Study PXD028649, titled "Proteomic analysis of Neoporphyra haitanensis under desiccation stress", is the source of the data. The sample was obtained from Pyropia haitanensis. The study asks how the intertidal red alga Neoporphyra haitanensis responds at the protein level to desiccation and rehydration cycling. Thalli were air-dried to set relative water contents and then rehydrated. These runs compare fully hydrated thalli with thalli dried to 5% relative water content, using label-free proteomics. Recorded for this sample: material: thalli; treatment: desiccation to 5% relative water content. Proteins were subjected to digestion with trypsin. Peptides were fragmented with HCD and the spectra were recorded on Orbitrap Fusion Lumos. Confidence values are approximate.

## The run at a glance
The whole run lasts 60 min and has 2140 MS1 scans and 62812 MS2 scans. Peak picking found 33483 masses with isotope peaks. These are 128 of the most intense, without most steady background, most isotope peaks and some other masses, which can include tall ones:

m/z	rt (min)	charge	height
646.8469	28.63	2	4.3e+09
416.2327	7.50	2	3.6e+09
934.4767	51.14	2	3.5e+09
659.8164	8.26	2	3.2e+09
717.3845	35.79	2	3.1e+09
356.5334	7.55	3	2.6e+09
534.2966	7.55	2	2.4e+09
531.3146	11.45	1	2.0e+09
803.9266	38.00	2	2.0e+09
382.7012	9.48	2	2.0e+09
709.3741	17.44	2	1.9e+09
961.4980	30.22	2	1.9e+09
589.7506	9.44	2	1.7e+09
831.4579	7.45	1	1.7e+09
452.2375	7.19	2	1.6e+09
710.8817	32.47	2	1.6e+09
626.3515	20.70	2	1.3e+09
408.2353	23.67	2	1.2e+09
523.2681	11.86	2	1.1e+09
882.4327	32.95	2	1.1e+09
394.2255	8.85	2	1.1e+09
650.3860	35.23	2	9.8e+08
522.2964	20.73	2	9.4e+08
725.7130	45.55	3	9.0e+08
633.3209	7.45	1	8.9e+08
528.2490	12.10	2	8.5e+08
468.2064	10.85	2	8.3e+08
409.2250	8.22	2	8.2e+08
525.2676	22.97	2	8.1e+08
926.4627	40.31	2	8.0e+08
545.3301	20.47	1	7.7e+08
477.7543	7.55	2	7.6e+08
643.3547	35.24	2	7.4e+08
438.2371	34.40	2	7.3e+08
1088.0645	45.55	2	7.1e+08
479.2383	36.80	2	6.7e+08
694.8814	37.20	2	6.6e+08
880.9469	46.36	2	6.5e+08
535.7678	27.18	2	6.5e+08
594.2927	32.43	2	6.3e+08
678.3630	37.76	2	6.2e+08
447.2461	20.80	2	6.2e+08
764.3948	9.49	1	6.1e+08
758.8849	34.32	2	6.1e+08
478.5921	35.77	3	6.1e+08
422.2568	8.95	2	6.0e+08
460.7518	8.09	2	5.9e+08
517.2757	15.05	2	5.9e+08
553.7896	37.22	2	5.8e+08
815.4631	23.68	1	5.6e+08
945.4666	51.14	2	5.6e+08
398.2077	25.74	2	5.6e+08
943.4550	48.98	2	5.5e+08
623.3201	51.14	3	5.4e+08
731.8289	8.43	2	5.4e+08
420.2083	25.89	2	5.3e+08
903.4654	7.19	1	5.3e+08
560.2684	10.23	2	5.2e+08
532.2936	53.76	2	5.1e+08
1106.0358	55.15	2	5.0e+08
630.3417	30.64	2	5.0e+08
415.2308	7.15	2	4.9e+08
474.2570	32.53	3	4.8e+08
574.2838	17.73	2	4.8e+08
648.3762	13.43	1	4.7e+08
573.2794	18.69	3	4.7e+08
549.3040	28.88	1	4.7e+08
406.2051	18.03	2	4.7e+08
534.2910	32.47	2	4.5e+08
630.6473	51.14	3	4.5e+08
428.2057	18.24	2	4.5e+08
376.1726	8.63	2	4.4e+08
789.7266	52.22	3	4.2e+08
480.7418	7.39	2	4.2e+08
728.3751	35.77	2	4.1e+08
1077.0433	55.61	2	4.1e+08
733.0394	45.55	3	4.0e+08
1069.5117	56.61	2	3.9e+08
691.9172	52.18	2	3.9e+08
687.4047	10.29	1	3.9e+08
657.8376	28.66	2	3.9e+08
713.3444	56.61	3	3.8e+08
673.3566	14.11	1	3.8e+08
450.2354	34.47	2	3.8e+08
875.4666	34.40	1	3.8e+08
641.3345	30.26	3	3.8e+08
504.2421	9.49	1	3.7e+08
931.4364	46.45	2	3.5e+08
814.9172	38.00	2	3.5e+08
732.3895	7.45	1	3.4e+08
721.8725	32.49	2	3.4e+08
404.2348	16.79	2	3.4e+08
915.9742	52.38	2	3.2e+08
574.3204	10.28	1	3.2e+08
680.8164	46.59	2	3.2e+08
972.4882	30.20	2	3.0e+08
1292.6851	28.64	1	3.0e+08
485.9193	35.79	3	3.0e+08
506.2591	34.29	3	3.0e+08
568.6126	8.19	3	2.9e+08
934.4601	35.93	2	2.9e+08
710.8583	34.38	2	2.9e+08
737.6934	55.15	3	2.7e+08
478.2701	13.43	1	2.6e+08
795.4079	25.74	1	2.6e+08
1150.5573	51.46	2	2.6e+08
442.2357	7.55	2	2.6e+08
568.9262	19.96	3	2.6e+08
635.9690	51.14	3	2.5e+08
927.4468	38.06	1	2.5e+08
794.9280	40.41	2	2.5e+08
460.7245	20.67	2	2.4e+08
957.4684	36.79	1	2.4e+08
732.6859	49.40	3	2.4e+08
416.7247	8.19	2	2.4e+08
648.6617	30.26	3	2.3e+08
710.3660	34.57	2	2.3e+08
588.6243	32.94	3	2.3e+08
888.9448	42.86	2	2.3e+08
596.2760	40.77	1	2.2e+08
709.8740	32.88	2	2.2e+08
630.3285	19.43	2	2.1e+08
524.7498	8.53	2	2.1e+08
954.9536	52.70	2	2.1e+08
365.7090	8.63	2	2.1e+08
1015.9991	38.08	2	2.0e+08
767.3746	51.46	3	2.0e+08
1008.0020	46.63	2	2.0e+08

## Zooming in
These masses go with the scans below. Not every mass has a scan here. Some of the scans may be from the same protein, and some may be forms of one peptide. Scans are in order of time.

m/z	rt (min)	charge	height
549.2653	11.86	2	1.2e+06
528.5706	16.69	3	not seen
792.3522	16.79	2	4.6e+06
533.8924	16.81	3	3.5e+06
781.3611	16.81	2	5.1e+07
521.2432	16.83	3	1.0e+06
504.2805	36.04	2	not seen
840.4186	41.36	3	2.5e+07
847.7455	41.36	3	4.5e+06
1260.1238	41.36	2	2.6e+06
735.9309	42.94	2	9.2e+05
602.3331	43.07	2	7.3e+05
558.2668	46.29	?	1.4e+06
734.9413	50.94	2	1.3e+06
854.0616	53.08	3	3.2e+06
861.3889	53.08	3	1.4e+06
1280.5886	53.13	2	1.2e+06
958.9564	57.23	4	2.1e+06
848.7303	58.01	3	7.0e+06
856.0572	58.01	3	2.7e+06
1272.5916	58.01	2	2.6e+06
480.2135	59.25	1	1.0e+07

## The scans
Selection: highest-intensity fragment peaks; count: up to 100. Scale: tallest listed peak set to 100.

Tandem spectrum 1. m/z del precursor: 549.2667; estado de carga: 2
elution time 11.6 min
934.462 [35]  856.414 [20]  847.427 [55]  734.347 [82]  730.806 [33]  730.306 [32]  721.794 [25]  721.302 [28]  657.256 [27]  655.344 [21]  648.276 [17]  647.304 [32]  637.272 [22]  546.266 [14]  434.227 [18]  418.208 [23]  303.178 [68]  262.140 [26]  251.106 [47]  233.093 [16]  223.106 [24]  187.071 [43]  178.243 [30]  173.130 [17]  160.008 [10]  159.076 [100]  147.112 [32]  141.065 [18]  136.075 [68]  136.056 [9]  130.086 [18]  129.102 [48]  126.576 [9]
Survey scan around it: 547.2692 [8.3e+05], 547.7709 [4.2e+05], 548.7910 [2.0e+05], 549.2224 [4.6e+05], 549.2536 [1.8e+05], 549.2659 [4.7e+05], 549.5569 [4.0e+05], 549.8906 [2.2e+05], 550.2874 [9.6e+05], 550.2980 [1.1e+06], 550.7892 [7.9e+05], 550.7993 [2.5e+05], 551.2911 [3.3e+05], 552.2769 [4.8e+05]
Matched peaks:
| m/z | ion |
|---|---|
| 303.178 | y2 |
| 418.208 | y3 |
| 546.266 | y4 |
| 647.304 | y5 |
| 734.347 | y6 |
| 847.427 | y7 |
| 934.462 | y8 |
| 251.106 | b2 |
| 233.093 | b2-H2O |
| 223.106 | a2 |
| 136.075 | imm(Y) |
Hits:
#1 YSLSTQN(deam)QR (98%)

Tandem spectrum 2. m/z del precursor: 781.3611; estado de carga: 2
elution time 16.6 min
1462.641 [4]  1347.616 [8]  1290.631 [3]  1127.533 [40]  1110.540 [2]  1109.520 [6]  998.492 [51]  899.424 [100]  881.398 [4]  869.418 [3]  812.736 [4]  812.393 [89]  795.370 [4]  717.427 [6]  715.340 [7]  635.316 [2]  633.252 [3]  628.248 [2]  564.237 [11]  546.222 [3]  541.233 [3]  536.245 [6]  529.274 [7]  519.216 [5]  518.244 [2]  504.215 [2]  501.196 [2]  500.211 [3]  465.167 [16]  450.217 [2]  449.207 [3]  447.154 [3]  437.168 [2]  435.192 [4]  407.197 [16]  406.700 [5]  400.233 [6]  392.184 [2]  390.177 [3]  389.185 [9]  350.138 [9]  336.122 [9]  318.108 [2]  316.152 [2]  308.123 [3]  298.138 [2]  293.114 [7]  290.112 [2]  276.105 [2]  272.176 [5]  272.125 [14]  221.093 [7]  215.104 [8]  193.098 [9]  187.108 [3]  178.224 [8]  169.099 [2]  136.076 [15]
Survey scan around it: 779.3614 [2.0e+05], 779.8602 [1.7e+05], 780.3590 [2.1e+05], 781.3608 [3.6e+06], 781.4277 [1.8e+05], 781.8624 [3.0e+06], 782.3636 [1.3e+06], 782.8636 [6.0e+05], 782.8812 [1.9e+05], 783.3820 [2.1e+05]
Matched peaks:
| m/z | ion |
|---|---|
| 272.176 | y2 |
| 400.233 | y3 |
| 529.274 | y4 |
| 715.340 | y6 |
| 812.393 | y7 |
| 406.700 | y7 2+ |
| 899.424 | y8 |
| 450.217 | y8 2+ |
| 998.492 | y9 |
| 1127.533 | y10 |
| 1347.616 | y12 |
| 1462.641 | y13 |
| 215.104 | b2 |
| 272.125 | b3 |
| 435.192 | b4 |
| 564.237 | b5 |
| 795.370 | y7-NH3 |
| 881.398 | y8-H2O |
| 1109.520 | y10-H2O |
| 546.222 | b5-H2O |
| 187.108 | a2 |
| 407.197 | a4 |
| 193.098 | int GY-CO |
| 221.093 | int GY |
| 293.114 | int YE |
| 298.138 | int EVS-H2O |
| 316.152 | int EVS |
| 336.122 | int DGY |
| 350.138 | int GYE |
| 392.184 | int YEV |
| 449.207 | int GYEV |
| 465.167 | int DGYE |
| 136.076 | imm(Y) |
Hits:
#1 VDGYEVSPGEEQPR (99%)

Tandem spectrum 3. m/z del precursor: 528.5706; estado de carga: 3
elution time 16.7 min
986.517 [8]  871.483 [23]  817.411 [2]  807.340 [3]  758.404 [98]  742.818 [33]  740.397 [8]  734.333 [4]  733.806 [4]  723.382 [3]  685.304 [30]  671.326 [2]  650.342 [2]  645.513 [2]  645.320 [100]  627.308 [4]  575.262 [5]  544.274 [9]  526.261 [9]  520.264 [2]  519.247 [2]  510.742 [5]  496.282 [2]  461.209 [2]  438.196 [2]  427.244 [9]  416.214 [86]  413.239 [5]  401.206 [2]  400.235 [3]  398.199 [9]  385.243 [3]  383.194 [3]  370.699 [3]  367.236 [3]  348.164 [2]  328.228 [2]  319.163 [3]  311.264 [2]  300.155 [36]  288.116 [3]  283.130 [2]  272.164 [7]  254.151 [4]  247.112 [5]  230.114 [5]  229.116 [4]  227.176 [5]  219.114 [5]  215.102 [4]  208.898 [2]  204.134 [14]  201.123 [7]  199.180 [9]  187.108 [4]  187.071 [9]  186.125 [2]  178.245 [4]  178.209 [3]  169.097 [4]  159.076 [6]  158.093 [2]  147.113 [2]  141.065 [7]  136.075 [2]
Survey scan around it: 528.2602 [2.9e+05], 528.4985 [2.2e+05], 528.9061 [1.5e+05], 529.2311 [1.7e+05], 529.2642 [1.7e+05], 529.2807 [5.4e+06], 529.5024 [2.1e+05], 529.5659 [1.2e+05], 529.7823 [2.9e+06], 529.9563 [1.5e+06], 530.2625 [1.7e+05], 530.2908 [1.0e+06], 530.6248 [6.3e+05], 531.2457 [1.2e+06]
Matched peaks: no assignments
Hits: none found

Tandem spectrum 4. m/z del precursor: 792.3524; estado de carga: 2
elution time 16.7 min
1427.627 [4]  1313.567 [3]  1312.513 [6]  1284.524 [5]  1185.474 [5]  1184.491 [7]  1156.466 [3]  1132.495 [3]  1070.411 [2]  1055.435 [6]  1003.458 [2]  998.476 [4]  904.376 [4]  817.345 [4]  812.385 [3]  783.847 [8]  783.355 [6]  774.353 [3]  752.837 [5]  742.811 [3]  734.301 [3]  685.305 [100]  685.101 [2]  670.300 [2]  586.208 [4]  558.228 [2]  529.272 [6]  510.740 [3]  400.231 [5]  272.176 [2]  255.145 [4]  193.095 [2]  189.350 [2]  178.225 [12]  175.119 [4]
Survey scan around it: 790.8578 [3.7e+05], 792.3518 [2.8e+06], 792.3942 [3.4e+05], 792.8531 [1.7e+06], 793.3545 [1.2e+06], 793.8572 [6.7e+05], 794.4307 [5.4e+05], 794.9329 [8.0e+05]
Compared with scan 2, this peptide measures about 21.98 Da heavier. Shared peaks include that scan's y2, y3, y4, y7 and y9. Shifted by that mass: that scan's b5 to 586.208.
Matched peaks:
| m/z | ion |
|---|---|
| 175.119 | y1 |
| 272.176 | y2 |
| 400.231 | y3 |
| 529.272 | y4 |
| 812.385 | y7 |
| 998.476 | y9 |
| 742.811 | y13 2+ |
| 586.208 | b5 |
| 1055.435 | b10 |
| 1184.491 | b11 |
| 1312.513 | b12 |
| 255.145 | y2-NH3 |
| 734.301 | y13-NH3 2+ |
| 783.355 | p-H2O 2+ |
| 783.847 | p-NH3 2+ |
Hits:
#1 VDGYEVSPGEEQPR + a sodium ion in place of a proton (+21.982 Da) (site open) (90%)

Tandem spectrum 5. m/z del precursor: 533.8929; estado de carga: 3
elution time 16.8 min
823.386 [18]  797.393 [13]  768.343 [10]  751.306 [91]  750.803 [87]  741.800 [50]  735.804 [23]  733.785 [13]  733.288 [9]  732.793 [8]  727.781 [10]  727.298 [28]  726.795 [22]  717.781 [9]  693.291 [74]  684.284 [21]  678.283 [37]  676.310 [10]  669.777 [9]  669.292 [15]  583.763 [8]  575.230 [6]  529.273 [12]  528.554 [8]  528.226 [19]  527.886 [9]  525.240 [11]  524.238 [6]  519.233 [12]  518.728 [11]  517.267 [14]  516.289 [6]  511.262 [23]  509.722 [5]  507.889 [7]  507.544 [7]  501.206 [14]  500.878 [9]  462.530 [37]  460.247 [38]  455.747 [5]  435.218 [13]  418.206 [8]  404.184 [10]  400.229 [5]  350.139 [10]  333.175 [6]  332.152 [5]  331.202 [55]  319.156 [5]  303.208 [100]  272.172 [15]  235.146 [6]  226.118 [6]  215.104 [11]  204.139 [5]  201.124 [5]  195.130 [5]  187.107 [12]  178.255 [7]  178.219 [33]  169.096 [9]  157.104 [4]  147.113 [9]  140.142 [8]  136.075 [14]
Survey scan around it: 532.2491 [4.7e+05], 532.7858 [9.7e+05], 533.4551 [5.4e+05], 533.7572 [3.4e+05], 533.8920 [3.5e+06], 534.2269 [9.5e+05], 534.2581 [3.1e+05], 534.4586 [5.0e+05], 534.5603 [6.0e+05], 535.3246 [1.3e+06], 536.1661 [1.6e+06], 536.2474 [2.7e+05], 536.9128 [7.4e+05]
Matched peaks: no assignments
Hits: no confident match

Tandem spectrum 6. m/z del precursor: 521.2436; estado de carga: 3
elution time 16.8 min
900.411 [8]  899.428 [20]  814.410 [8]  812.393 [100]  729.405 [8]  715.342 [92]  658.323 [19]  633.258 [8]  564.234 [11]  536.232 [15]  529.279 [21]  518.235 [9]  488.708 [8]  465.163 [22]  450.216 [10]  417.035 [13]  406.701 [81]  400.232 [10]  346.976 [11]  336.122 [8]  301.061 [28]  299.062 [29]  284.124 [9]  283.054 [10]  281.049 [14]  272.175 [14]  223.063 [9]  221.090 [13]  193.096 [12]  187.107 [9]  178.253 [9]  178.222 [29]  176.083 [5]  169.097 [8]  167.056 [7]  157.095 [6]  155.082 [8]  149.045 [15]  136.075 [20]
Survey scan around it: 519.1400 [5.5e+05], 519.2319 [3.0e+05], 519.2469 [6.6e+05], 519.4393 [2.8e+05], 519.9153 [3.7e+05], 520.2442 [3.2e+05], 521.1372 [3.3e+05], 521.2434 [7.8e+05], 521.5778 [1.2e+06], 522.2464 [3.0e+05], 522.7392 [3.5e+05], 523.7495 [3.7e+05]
The same neutral mass as scan 2, at another charge and at about the same time. Recurring here: that scan's y2, y3, y4, y6, y7, y7 2+, y8 and y8 2+.
Matched peaks:
| m/z | ion |
|---|---|
| 272.175 | y2 |
| 400.232 | y3 |
| 529.279 | y4 |
| 658.323 | y5 |
| 715.342 | y6 |
| 812.393 | y7 |
| 406.701 | y7 2+ |
| 899.428 | y8 |
| 450.216 | y8 2+ |
| 564.234 | b5 |
| 187.107 | a2 |
| 155.082 | int PG |
| 284.124 | int PGE |
| 336.122 | int DGY |
| 465.163 | int DGYE |
| 136.075 | imm(Y) |
Hits:
#1 VDGYEVSPGEEQPR (99%)

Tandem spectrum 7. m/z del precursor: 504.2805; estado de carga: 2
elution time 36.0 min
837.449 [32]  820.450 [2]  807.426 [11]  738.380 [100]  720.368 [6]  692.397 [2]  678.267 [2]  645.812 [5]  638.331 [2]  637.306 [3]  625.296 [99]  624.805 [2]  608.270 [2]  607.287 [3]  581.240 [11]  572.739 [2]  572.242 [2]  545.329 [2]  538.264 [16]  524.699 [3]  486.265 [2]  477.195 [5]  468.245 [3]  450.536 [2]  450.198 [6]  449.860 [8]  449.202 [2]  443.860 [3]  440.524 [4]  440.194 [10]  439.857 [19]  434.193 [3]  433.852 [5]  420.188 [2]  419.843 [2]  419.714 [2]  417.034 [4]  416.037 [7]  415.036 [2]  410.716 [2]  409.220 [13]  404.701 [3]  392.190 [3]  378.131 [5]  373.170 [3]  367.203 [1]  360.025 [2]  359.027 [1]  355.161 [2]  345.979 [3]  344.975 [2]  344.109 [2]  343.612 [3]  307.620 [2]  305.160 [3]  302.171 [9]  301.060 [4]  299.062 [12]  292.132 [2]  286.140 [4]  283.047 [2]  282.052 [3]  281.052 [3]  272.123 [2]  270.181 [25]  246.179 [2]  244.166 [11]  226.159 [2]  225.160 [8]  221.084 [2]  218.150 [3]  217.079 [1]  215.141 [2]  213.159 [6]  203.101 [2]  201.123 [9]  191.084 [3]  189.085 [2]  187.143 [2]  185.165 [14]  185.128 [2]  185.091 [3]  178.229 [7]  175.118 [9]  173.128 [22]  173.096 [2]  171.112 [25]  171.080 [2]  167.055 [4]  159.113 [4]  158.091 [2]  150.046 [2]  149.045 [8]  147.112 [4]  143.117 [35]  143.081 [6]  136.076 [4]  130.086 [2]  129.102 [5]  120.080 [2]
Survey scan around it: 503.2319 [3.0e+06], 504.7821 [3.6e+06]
Matched peaks:
| m/z | ion |
|---|---|
| 175.118 | y1 |
| 409.220 | y3 |
| 538.264 | y4 |
| 625.296 | y5 |
| 738.380 | y6 |
| 837.449 | y7 |
| 171.112 | b2 |
| 270.181 | b3 |
| 158.091 | y1-NH3 |
| 305.160 | y2-NH3 |
| 392.190 | y3-NH3 |
| 607.287 | y5-H2O |
| 608.270 | y5-NH3 |
| 720.368 | y6-H2O |
| 410.716 | y7-NH3 2+ |
| 143.117 | a2 |
| 173.128 | int LS-CO |
| 185.165 | int LV-CO |
| 201.123 | int LS |
| 213.159 | int LV |
| 120.080 | imm(F) |
Hits:
#1 GLVLSESFR (99%)

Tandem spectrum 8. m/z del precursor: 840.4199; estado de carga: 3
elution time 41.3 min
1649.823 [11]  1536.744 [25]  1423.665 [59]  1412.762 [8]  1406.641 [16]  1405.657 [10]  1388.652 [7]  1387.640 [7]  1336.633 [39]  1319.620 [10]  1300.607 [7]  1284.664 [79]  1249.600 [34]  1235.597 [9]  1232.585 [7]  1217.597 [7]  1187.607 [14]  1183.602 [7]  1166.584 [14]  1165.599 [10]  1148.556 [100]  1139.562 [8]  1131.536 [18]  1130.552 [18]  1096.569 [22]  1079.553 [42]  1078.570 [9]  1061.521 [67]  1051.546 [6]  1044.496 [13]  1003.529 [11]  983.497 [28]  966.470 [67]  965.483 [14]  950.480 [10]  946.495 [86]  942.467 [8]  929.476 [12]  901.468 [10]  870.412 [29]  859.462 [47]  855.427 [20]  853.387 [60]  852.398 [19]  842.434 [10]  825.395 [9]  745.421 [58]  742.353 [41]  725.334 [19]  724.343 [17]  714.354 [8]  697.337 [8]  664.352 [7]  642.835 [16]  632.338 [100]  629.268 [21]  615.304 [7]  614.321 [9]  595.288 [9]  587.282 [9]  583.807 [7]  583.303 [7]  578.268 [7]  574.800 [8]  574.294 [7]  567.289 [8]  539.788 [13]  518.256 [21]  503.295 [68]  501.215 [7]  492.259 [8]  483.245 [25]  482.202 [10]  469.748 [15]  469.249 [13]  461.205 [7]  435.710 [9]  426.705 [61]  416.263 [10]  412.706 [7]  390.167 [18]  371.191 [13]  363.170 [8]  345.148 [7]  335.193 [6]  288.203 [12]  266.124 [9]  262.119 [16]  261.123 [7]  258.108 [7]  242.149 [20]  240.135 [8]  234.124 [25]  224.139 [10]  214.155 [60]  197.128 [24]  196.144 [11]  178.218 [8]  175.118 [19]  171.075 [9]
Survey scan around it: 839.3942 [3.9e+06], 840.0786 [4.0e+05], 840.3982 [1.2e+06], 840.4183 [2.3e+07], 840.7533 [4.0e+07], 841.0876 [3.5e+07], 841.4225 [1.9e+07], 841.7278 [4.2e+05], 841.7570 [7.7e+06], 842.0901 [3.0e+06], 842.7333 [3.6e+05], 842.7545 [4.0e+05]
Matched peaks:
| m/z | ion |
|---|---|
| 175.118 | y1 |
| 288.203 | y2 |
| 416.263 | y3 |
| 503.295 | y4 |
| 632.338 | y5 |
| 745.421 | y6 |
| 859.462 | y7 |
| 946.495 | y8 |
| 1061.521 | y9 |
| 1148.556 | y10 |
| 1249.600 | y11 |
| 1336.633 | y12 |
| 1423.665 | y13 |
| 1536.744 | y14 |
| 1649.823 | y15 |
| 1139.562 | y20 2+ |
| 242.149 | b2 |
| 742.353 | b6 |
| 870.412 | b7 |
| 435.710 | b7 2+ |
| 983.497 | b8 |
| 1096.569 | b9 |
| 1183.602 | b10 |
| 614.321 | y5-H2O |
| 615.304 | y5-NH3 |
| 842.434 | y7-NH3 |
| 929.476 | y8-NH3 |
| 1044.496 | y9-NH3 |
| 1130.552 | y10-H2O |
| 1131.536 | y10-NH3 |
| 1232.585 | y11-NH3 |
| 1319.620 | y12-NH3 |
| 1405.657 | y13-H2O |
| 1406.641 | y13-NH3 |
| 224.139 | b2-H2O |
| 587.282 | b5-H2O |
| 724.343 | b6-H2O |
| 725.334 | b6-NH3 |
| 363.170 | b6-NH3 2+ |
| 852.398 | b7-H2O |
| 853.387 | b7-NH3 |
| 426.705 | b7-H2O 2+ |
| 965.483 | b8-H2O |
| 966.470 | b8-NH3 |
| 483.245 | b8-H2O 2+ |
| 1078.570 | b9-H2O |
| 1079.553 | b9-NH3 |
| 539.788 | b9-H2O 2+ |
| 1165.599 | b10-H2O |
| 1166.584 | b10-NH3 |
| 583.303 | b10-H2O 2+ |
| 214.155 | a2 |
| 714.354 | a6 |
| 266.124 | int HQ |
| 482.202 | int SEHQ |
| 583.807 | b10-H2O 2+ M+1 |
Hits:
#1 QIFSEHQILSSTSDSNLESQLR (99%)
Probably mixed in: NFTGIDAPYEKPPSPEITLDTSK, 3+, precursor 840.76. Ions: b2 262.119, y3 335.193, y6 664.352, y9 1003.529, y12 1284.664, y13 1412.762

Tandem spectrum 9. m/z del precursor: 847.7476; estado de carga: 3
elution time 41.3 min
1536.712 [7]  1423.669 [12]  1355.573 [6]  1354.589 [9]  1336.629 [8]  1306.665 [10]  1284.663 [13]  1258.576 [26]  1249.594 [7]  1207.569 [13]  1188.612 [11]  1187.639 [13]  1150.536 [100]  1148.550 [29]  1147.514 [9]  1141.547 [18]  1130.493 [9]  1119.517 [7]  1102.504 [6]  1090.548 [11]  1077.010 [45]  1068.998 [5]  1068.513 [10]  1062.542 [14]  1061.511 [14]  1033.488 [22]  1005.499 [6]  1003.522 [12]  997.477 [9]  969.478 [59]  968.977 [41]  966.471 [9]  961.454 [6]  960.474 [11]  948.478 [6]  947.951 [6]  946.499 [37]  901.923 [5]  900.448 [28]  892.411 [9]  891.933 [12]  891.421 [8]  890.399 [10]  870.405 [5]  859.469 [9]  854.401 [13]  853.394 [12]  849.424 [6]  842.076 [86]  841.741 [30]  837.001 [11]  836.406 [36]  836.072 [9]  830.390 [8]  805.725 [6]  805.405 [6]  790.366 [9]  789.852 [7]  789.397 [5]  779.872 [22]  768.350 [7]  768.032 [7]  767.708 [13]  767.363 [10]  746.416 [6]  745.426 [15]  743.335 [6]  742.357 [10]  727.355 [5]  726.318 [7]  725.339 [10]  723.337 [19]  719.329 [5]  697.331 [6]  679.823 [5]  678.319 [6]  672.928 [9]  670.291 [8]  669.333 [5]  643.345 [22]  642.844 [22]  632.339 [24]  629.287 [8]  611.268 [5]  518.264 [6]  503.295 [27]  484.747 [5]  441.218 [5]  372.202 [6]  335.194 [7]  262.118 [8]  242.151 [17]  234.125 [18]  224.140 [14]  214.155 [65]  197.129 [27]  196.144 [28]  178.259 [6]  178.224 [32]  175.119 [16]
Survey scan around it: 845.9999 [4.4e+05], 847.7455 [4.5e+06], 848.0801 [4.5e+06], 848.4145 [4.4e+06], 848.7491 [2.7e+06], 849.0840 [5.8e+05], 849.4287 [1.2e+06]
Matched peaks: no assignments
Hits: unidentified

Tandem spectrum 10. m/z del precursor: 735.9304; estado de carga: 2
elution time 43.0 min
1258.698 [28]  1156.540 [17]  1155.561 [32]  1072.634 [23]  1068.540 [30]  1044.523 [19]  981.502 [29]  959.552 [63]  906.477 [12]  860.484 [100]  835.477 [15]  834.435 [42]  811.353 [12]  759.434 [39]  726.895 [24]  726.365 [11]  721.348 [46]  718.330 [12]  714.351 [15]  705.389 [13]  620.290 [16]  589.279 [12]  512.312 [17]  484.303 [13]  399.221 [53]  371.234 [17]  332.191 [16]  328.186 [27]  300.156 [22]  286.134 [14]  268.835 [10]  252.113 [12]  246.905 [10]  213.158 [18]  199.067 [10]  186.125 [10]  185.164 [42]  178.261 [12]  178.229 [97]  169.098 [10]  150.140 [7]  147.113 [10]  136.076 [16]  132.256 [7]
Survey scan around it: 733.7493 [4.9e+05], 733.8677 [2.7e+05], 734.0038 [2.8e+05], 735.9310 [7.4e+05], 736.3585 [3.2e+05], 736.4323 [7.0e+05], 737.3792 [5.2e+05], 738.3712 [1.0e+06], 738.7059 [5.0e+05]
Matched peaks:
| m/z | ion |
|---|---|
| 147.113 | y1 |
| 332.191 | y4 |
| 759.434 | y9 |
| 860.484 | y10 |
| 959.552 | y11 |
| 1072.634 | y12 |
| 1258.698 | y14 |
| 213.158 | b2 |
| 328.186 | b3 |
| 399.221 | b4 |
| 512.312 | b5 |
| 186.125 | y2-H2O |
| 185.164 | a2 |
| 300.156 | int DAL |
Hits:
#1 IVDALVTGGVLTAGGK (99%)

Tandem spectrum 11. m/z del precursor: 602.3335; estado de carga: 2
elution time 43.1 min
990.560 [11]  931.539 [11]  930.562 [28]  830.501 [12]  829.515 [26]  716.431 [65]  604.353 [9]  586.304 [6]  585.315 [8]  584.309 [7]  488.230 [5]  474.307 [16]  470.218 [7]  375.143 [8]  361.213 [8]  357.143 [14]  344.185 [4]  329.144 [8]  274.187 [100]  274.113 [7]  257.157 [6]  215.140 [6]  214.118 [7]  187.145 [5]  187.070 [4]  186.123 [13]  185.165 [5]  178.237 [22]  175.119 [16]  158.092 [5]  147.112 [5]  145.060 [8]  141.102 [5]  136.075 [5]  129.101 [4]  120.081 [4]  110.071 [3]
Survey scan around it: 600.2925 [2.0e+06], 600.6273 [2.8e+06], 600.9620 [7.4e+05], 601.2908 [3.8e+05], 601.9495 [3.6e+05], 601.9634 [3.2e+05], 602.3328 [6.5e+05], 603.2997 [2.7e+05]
Matched peaks:
| m/z | ion |
|---|---|
| 175.119 | y1 |
| 274.187 | y2 |
| 474.307 | y4 |
| 716.431 | y6 |
| 829.515 | y7 |
| 930.562 | y8 |
| 145.060 | b2 |
| 488.230 | b5 |
| 158.092 | y1-NH3 |
| 257.157 | y2-NH3 |
| 357.143 | b4-H2O |
| 187.070 | int GE |
| 187.145 | int TL-CO |
| 215.140 | int TL |
Hits:
#1 SGETLLELSVR (99%)

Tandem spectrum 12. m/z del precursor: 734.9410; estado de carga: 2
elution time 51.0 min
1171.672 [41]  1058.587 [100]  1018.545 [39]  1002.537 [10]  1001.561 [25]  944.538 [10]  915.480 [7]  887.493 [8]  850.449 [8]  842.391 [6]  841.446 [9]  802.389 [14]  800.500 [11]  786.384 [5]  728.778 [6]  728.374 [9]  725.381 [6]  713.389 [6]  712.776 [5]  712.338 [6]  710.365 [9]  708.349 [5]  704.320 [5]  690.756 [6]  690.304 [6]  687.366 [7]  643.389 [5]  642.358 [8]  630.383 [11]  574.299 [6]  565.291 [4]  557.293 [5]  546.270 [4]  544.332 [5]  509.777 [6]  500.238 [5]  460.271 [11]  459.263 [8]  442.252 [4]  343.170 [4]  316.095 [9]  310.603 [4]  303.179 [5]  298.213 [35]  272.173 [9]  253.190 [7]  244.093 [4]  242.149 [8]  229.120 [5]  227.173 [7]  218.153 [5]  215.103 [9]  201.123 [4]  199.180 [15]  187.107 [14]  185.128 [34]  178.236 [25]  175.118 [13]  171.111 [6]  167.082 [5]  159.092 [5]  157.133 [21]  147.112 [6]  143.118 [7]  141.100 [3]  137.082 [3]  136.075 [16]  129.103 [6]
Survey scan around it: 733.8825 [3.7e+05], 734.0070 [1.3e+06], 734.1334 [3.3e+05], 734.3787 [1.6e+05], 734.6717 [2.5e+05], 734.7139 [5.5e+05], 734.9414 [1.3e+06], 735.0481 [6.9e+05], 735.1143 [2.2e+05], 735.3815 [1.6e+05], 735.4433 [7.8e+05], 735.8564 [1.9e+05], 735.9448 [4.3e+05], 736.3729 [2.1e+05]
Matched peaks:
| m/z | ion |
|---|---|
| 147.112 | y1 |
| 218.153 | y2 |
| 460.271 | y4 |
| 630.383 | y6 |
| 800.500 | y8 |
| 944.538 | y10 |
| 1001.561 | y11 |
| 1058.587 | y12 |
| 1171.672 | y13 |
| 185.128 | b2 |
| 298.213 | b3 |
| 129.103 | y1-H2O |
| 201.123 | y2-NH3 |
| 157.133 | a2 |
| 143.118 | int IG-CO |
| 171.111 | int IG |
Hits:
#1 ALIIGGGSGLGLEIAK (99%)

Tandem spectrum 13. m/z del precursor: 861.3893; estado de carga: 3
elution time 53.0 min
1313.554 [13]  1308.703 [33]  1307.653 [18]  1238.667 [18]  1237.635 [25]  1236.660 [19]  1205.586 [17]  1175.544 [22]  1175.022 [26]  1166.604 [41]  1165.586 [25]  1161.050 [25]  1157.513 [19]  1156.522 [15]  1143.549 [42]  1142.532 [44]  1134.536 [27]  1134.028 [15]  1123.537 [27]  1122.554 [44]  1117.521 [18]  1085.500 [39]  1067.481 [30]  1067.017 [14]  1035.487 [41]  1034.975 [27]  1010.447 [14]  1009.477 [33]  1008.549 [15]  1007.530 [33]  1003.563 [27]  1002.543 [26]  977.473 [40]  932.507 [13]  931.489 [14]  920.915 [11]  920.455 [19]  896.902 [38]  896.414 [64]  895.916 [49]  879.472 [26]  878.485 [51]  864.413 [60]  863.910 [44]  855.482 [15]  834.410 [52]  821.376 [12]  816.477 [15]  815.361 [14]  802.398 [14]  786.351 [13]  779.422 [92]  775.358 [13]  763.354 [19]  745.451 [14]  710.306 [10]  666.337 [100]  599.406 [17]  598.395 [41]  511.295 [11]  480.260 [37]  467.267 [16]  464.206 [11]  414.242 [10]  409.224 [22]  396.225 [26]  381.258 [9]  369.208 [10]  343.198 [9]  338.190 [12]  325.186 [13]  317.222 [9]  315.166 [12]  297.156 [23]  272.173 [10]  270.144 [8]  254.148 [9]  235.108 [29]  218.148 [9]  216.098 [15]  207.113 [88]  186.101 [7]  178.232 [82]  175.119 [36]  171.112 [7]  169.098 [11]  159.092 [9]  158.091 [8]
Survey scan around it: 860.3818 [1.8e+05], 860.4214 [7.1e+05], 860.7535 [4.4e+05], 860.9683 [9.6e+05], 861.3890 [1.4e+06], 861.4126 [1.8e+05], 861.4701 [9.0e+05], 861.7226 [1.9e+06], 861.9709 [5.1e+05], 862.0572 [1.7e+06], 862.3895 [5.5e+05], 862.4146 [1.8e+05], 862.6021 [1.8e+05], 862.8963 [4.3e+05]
Matched peaks:
| m/z | ion |
|---|---|
| 175.119 | y1 |
| 409.224 | y3 |
| 480.260 | y4 |
| 666.337 | y5 |
| 779.422 | y6 |
| 878.485 | y7 |
| 1007.530 | y8 |
| 1122.554 | y9 |
| 895.916 | y15 2+ |
| 1009.477 | y17 2+ |
| 1117.521 | y19 2+ |
| 235.108 | b2 |
| 1313.554 | b12 |
| 158.091 | y1-NH3 |
| 863.910 | y15-CH4SO 2+ |
| 977.473 | y17-CH4SO 2+ |
| 207.113 | a2 |
| 325.186 | int NLP |
| 159.092 | imm(W) |
| 864.413 | y15-CH4SO 2+ M+1 |
| 896.414 | y15 2+ M+1 |
Hits:
#1 AYNTDNLPSSVEM(ox)DEVIWAAYR with a sodium ion in place of a proton (+21.982 Da) (unlocalised) (90%)

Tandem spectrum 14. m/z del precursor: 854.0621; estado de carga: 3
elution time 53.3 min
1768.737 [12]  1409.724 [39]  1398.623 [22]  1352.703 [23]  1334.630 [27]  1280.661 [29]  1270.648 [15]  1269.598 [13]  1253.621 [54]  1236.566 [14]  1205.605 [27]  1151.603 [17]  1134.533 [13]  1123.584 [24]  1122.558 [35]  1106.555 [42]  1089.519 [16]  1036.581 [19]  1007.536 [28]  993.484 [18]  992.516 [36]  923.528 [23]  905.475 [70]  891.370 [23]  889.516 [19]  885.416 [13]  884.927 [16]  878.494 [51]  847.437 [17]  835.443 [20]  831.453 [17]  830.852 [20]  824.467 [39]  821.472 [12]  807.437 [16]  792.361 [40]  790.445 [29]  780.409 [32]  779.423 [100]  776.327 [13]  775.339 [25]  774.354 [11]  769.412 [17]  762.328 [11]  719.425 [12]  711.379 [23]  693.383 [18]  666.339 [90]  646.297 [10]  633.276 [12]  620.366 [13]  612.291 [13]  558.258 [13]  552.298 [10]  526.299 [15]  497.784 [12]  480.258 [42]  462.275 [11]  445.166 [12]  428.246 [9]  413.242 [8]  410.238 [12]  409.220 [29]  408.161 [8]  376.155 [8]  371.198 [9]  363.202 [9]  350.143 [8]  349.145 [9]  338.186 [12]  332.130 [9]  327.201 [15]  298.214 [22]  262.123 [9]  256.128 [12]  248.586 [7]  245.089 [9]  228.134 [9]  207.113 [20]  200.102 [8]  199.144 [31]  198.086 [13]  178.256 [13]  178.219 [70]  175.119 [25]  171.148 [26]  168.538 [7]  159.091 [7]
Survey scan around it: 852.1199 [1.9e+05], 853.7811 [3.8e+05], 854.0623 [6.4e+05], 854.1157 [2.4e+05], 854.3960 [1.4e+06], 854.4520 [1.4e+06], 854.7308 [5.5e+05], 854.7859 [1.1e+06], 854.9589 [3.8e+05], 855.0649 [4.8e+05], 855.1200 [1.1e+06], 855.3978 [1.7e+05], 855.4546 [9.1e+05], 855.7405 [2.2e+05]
Against scan 13, this peptide measures about 21.98 Da lighter. Recurring here: scan 13's y1, y3, y4, y5, y6, y7, y8 and y9. Moved by the same mass, divided by the ion's charge: scan 13's y15 2+ to 884.927.
Matched peaks:
| m/z | ion |
|---|---|
| 175.119 | y1 |
| 338.186 | y2 |
| 409.220 | y3 |
| 480.258 | y4 |
| 666.339 | y5 |
| 779.423 | y6 |
| 878.494 | y7 |
| 1007.536 | y8 |
| 1122.558 | y9 |
| 1269.598 | y10 |
| 1398.623 | y11 |
| 884.927 | y15 2+ |
| 792.361 | b7 |
| 1205.605 | y10-CH4SO |
| 1236.566 | y21-NH3 2+ |
| 332.130 | b3-NH3 |
| 774.354 | b7-H2O |
| 775.339 | b7-NH3 |
| 207.113 | a2 |
| 376.155 | int VEM(ox) |
| 445.166 | int NTDN |
| 159.091 | imm(W) |
Hits:
#1 AYNTDNLPSSVEM(ox)DEVIWAAYR (99%)

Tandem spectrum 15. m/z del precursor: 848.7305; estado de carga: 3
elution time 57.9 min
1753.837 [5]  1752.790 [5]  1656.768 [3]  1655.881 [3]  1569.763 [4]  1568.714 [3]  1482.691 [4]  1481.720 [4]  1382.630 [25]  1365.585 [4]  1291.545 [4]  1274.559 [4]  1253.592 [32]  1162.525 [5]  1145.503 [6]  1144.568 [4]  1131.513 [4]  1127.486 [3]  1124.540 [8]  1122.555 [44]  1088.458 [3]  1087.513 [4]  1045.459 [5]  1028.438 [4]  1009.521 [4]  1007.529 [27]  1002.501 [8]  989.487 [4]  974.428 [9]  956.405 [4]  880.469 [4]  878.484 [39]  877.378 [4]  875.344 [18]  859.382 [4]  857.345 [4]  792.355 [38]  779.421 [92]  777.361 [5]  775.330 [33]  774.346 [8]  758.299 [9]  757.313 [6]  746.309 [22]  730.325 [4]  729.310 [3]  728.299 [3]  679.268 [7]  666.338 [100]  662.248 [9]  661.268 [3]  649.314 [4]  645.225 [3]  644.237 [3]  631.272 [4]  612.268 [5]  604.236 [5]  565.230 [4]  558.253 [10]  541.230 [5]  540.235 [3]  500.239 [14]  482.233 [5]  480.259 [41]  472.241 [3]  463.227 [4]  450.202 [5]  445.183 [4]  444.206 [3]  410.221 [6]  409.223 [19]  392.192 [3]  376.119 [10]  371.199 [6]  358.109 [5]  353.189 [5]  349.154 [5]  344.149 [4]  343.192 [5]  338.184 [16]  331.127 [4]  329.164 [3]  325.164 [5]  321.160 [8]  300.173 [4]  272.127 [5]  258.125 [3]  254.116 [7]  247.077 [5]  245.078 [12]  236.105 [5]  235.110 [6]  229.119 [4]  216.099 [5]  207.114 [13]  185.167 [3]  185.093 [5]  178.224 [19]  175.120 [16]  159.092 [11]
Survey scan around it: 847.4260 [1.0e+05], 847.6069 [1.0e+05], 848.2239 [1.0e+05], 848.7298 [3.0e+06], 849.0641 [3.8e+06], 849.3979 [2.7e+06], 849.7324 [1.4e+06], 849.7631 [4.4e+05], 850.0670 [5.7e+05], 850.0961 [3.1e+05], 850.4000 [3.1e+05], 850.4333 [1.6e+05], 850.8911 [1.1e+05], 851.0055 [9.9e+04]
Against scan 14, the neutral mass is about 15.99 Da lighter. Recurring here: that scan's y2, y3, y4, y5, y6, y7, y8 and y9. Shifted by that mass: scan 14's y10 to 1253.592, y11 to 1382.630.
Matched peaks:
| m/z | ion |
|---|---|
| 175.120 | y1 |
| 338.184 | y2 |
| 409.223 | y3 |
| 480.259 | y4 |
| 666.338 | y5 |
| 779.421 | y6 |
| 878.484 | y7 |
| 1007.529 | y8 |
| 1122.555 | y9 |
| 1253.592 | y10 |
| 1382.630 | y11 |
| 1481.720 | y12 |
| 1568.714 | y13 |
| 235.110 | b2 |
| 349.154 | b3 |
| 450.202 | b4 |
| 565.230 | b5 |
| 679.268 | b6 |
| 792.355 | b7 |
| 1162.525 | b11 |
| 392.192 | y3-NH3 |
| 463.227 | y4-NH3 |
| 649.314 | y5-NH3 |
| 325.164 | y5-NH3 2+ |
| 661.268 | b6-H2O |
| 662.248 | b6-NH3 |
| 774.346 | b7-H2O |
| 775.330 | b7-NH3 |
| 1045.459 | b10-H2O |
| 1145.503 | b11-NH3 |
| 1274.559 | b12-NH3 |
| 207.114 | a2 |
| 321.160 | a3 |
| 185.093 | int PS |
| 216.099 | int NT |
| 229.119 | int VE |
| 245.078 | int DE |
| 247.077 | int MD |
| 254.116 | int PSS-H2O |
| 258.125 | int WA |
| 272.127 | int PSS |
| 300.173 | int IW |
| 329.164 | int WAA |
| 331.127 | int NTD |
| 358.109 | int EMD-H2O |
| 376.119 | int EMD |
| 500.239 | int PSSVE |
| 159.092 | imm(W) |
Hits:
#1 AYNTDNLPSSVEMDEVIWAAYR (99%)

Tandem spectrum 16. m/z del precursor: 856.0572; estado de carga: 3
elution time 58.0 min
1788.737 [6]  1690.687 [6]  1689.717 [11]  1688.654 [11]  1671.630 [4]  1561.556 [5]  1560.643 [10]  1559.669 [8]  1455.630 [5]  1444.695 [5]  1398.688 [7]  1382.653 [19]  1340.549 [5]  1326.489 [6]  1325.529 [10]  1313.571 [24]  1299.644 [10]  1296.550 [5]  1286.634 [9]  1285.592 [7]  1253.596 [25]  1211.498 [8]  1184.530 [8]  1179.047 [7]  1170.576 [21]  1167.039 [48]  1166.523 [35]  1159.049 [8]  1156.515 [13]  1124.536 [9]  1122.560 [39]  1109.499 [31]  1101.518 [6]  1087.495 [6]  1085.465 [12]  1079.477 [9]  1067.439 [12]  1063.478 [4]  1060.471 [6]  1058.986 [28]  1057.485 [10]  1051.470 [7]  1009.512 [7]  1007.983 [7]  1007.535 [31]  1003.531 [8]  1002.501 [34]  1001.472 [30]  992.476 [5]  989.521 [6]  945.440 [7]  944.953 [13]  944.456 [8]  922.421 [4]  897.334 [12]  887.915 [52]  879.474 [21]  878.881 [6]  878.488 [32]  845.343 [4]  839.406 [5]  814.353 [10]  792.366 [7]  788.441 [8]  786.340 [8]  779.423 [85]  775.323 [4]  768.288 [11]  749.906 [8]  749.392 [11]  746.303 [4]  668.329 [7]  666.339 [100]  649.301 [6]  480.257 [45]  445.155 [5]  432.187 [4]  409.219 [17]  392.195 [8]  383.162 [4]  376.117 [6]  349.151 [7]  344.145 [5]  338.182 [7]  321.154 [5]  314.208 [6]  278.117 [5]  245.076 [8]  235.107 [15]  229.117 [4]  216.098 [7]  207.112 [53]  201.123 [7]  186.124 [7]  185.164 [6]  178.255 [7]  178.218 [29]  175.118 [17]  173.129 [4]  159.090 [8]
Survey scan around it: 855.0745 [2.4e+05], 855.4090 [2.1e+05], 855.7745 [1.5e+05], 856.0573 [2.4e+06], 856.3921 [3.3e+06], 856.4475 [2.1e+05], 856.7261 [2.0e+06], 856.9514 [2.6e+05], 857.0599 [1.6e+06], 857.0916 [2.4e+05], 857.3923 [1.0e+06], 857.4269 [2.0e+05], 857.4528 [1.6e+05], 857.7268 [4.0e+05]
Matched peaks: no assignments
Hits: no reliable match

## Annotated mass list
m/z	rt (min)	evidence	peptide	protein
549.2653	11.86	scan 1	YSLSTQN(deam)QR	cpcG
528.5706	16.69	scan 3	unknown	-
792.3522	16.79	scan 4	VDGYEVSPGEEQPR with a sodium ion in place of a proton (+21.982 Da) (unlocalised)	cpcG
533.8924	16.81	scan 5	unknown	-
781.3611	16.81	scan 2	VDGYEVSPGEEQPR	cpcG
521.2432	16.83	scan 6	VDGYEVSPGEEQPR	cpcG
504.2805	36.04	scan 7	GLVLSESFR	a variant or close relative of cpcG
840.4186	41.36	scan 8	QIFSEHQILSSTSDSNLESQLR	cpcG
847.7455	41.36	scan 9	unknown	-
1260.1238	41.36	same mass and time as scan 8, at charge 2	QIFSEHQILSSTSDSNLESQLR	cpcG
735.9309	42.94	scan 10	IVDALVTGGVLTAGGK	Uncharacterized protein (A0ACC3BIU7)
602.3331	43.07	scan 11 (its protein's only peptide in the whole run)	SGETLLELSVR	Uncharacterized protein (A0ACC3BYL6) (rests on one peptide)
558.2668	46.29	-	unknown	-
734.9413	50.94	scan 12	ALIIGGGSGLGLEIAK	Uncharacterized protein (A0ACC3BIU7)
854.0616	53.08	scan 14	AYNTDNLPSSVEM(ox)DEVIWAAYR	a variant or close relative of cpcG
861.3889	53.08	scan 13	AYNTDNLPSSVEM(ox)DEVIWAAYR + a sodium ion in place of a proton (+21.982 Da) (site open)	a variant or close relative of cpcG
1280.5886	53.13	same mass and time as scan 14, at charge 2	AYNTDNLPSSVEM(ox)DEVIWAAYR	a variant or close relative of cpcG
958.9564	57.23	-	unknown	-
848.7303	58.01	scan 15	AYNTDNLPSSVEMDEVIWAAYR	a variant or close relative of cpcG
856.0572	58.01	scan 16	unknown	-
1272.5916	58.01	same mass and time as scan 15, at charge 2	AYNTDNLPSSVEMDEVIWAAYR	a variant or close relative of cpcG
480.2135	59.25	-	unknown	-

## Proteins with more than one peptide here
- Scans 1, 2, 4, 6, 7, 8, 13, 14 and 15: 5 peptides of Phycobilisome rod-core linker polypeptide cpcG (cpcG, Q1XDC2, Pyropia yezoensis) or of its close relatives.
- Scans 10 and 12: 2 peptides of Uncharacterized protein (I4F81_000489, A0ACC3BIU7, Pyropia yezoensis). These scans cover residues 14-29 and 121-136 of its 266 residues.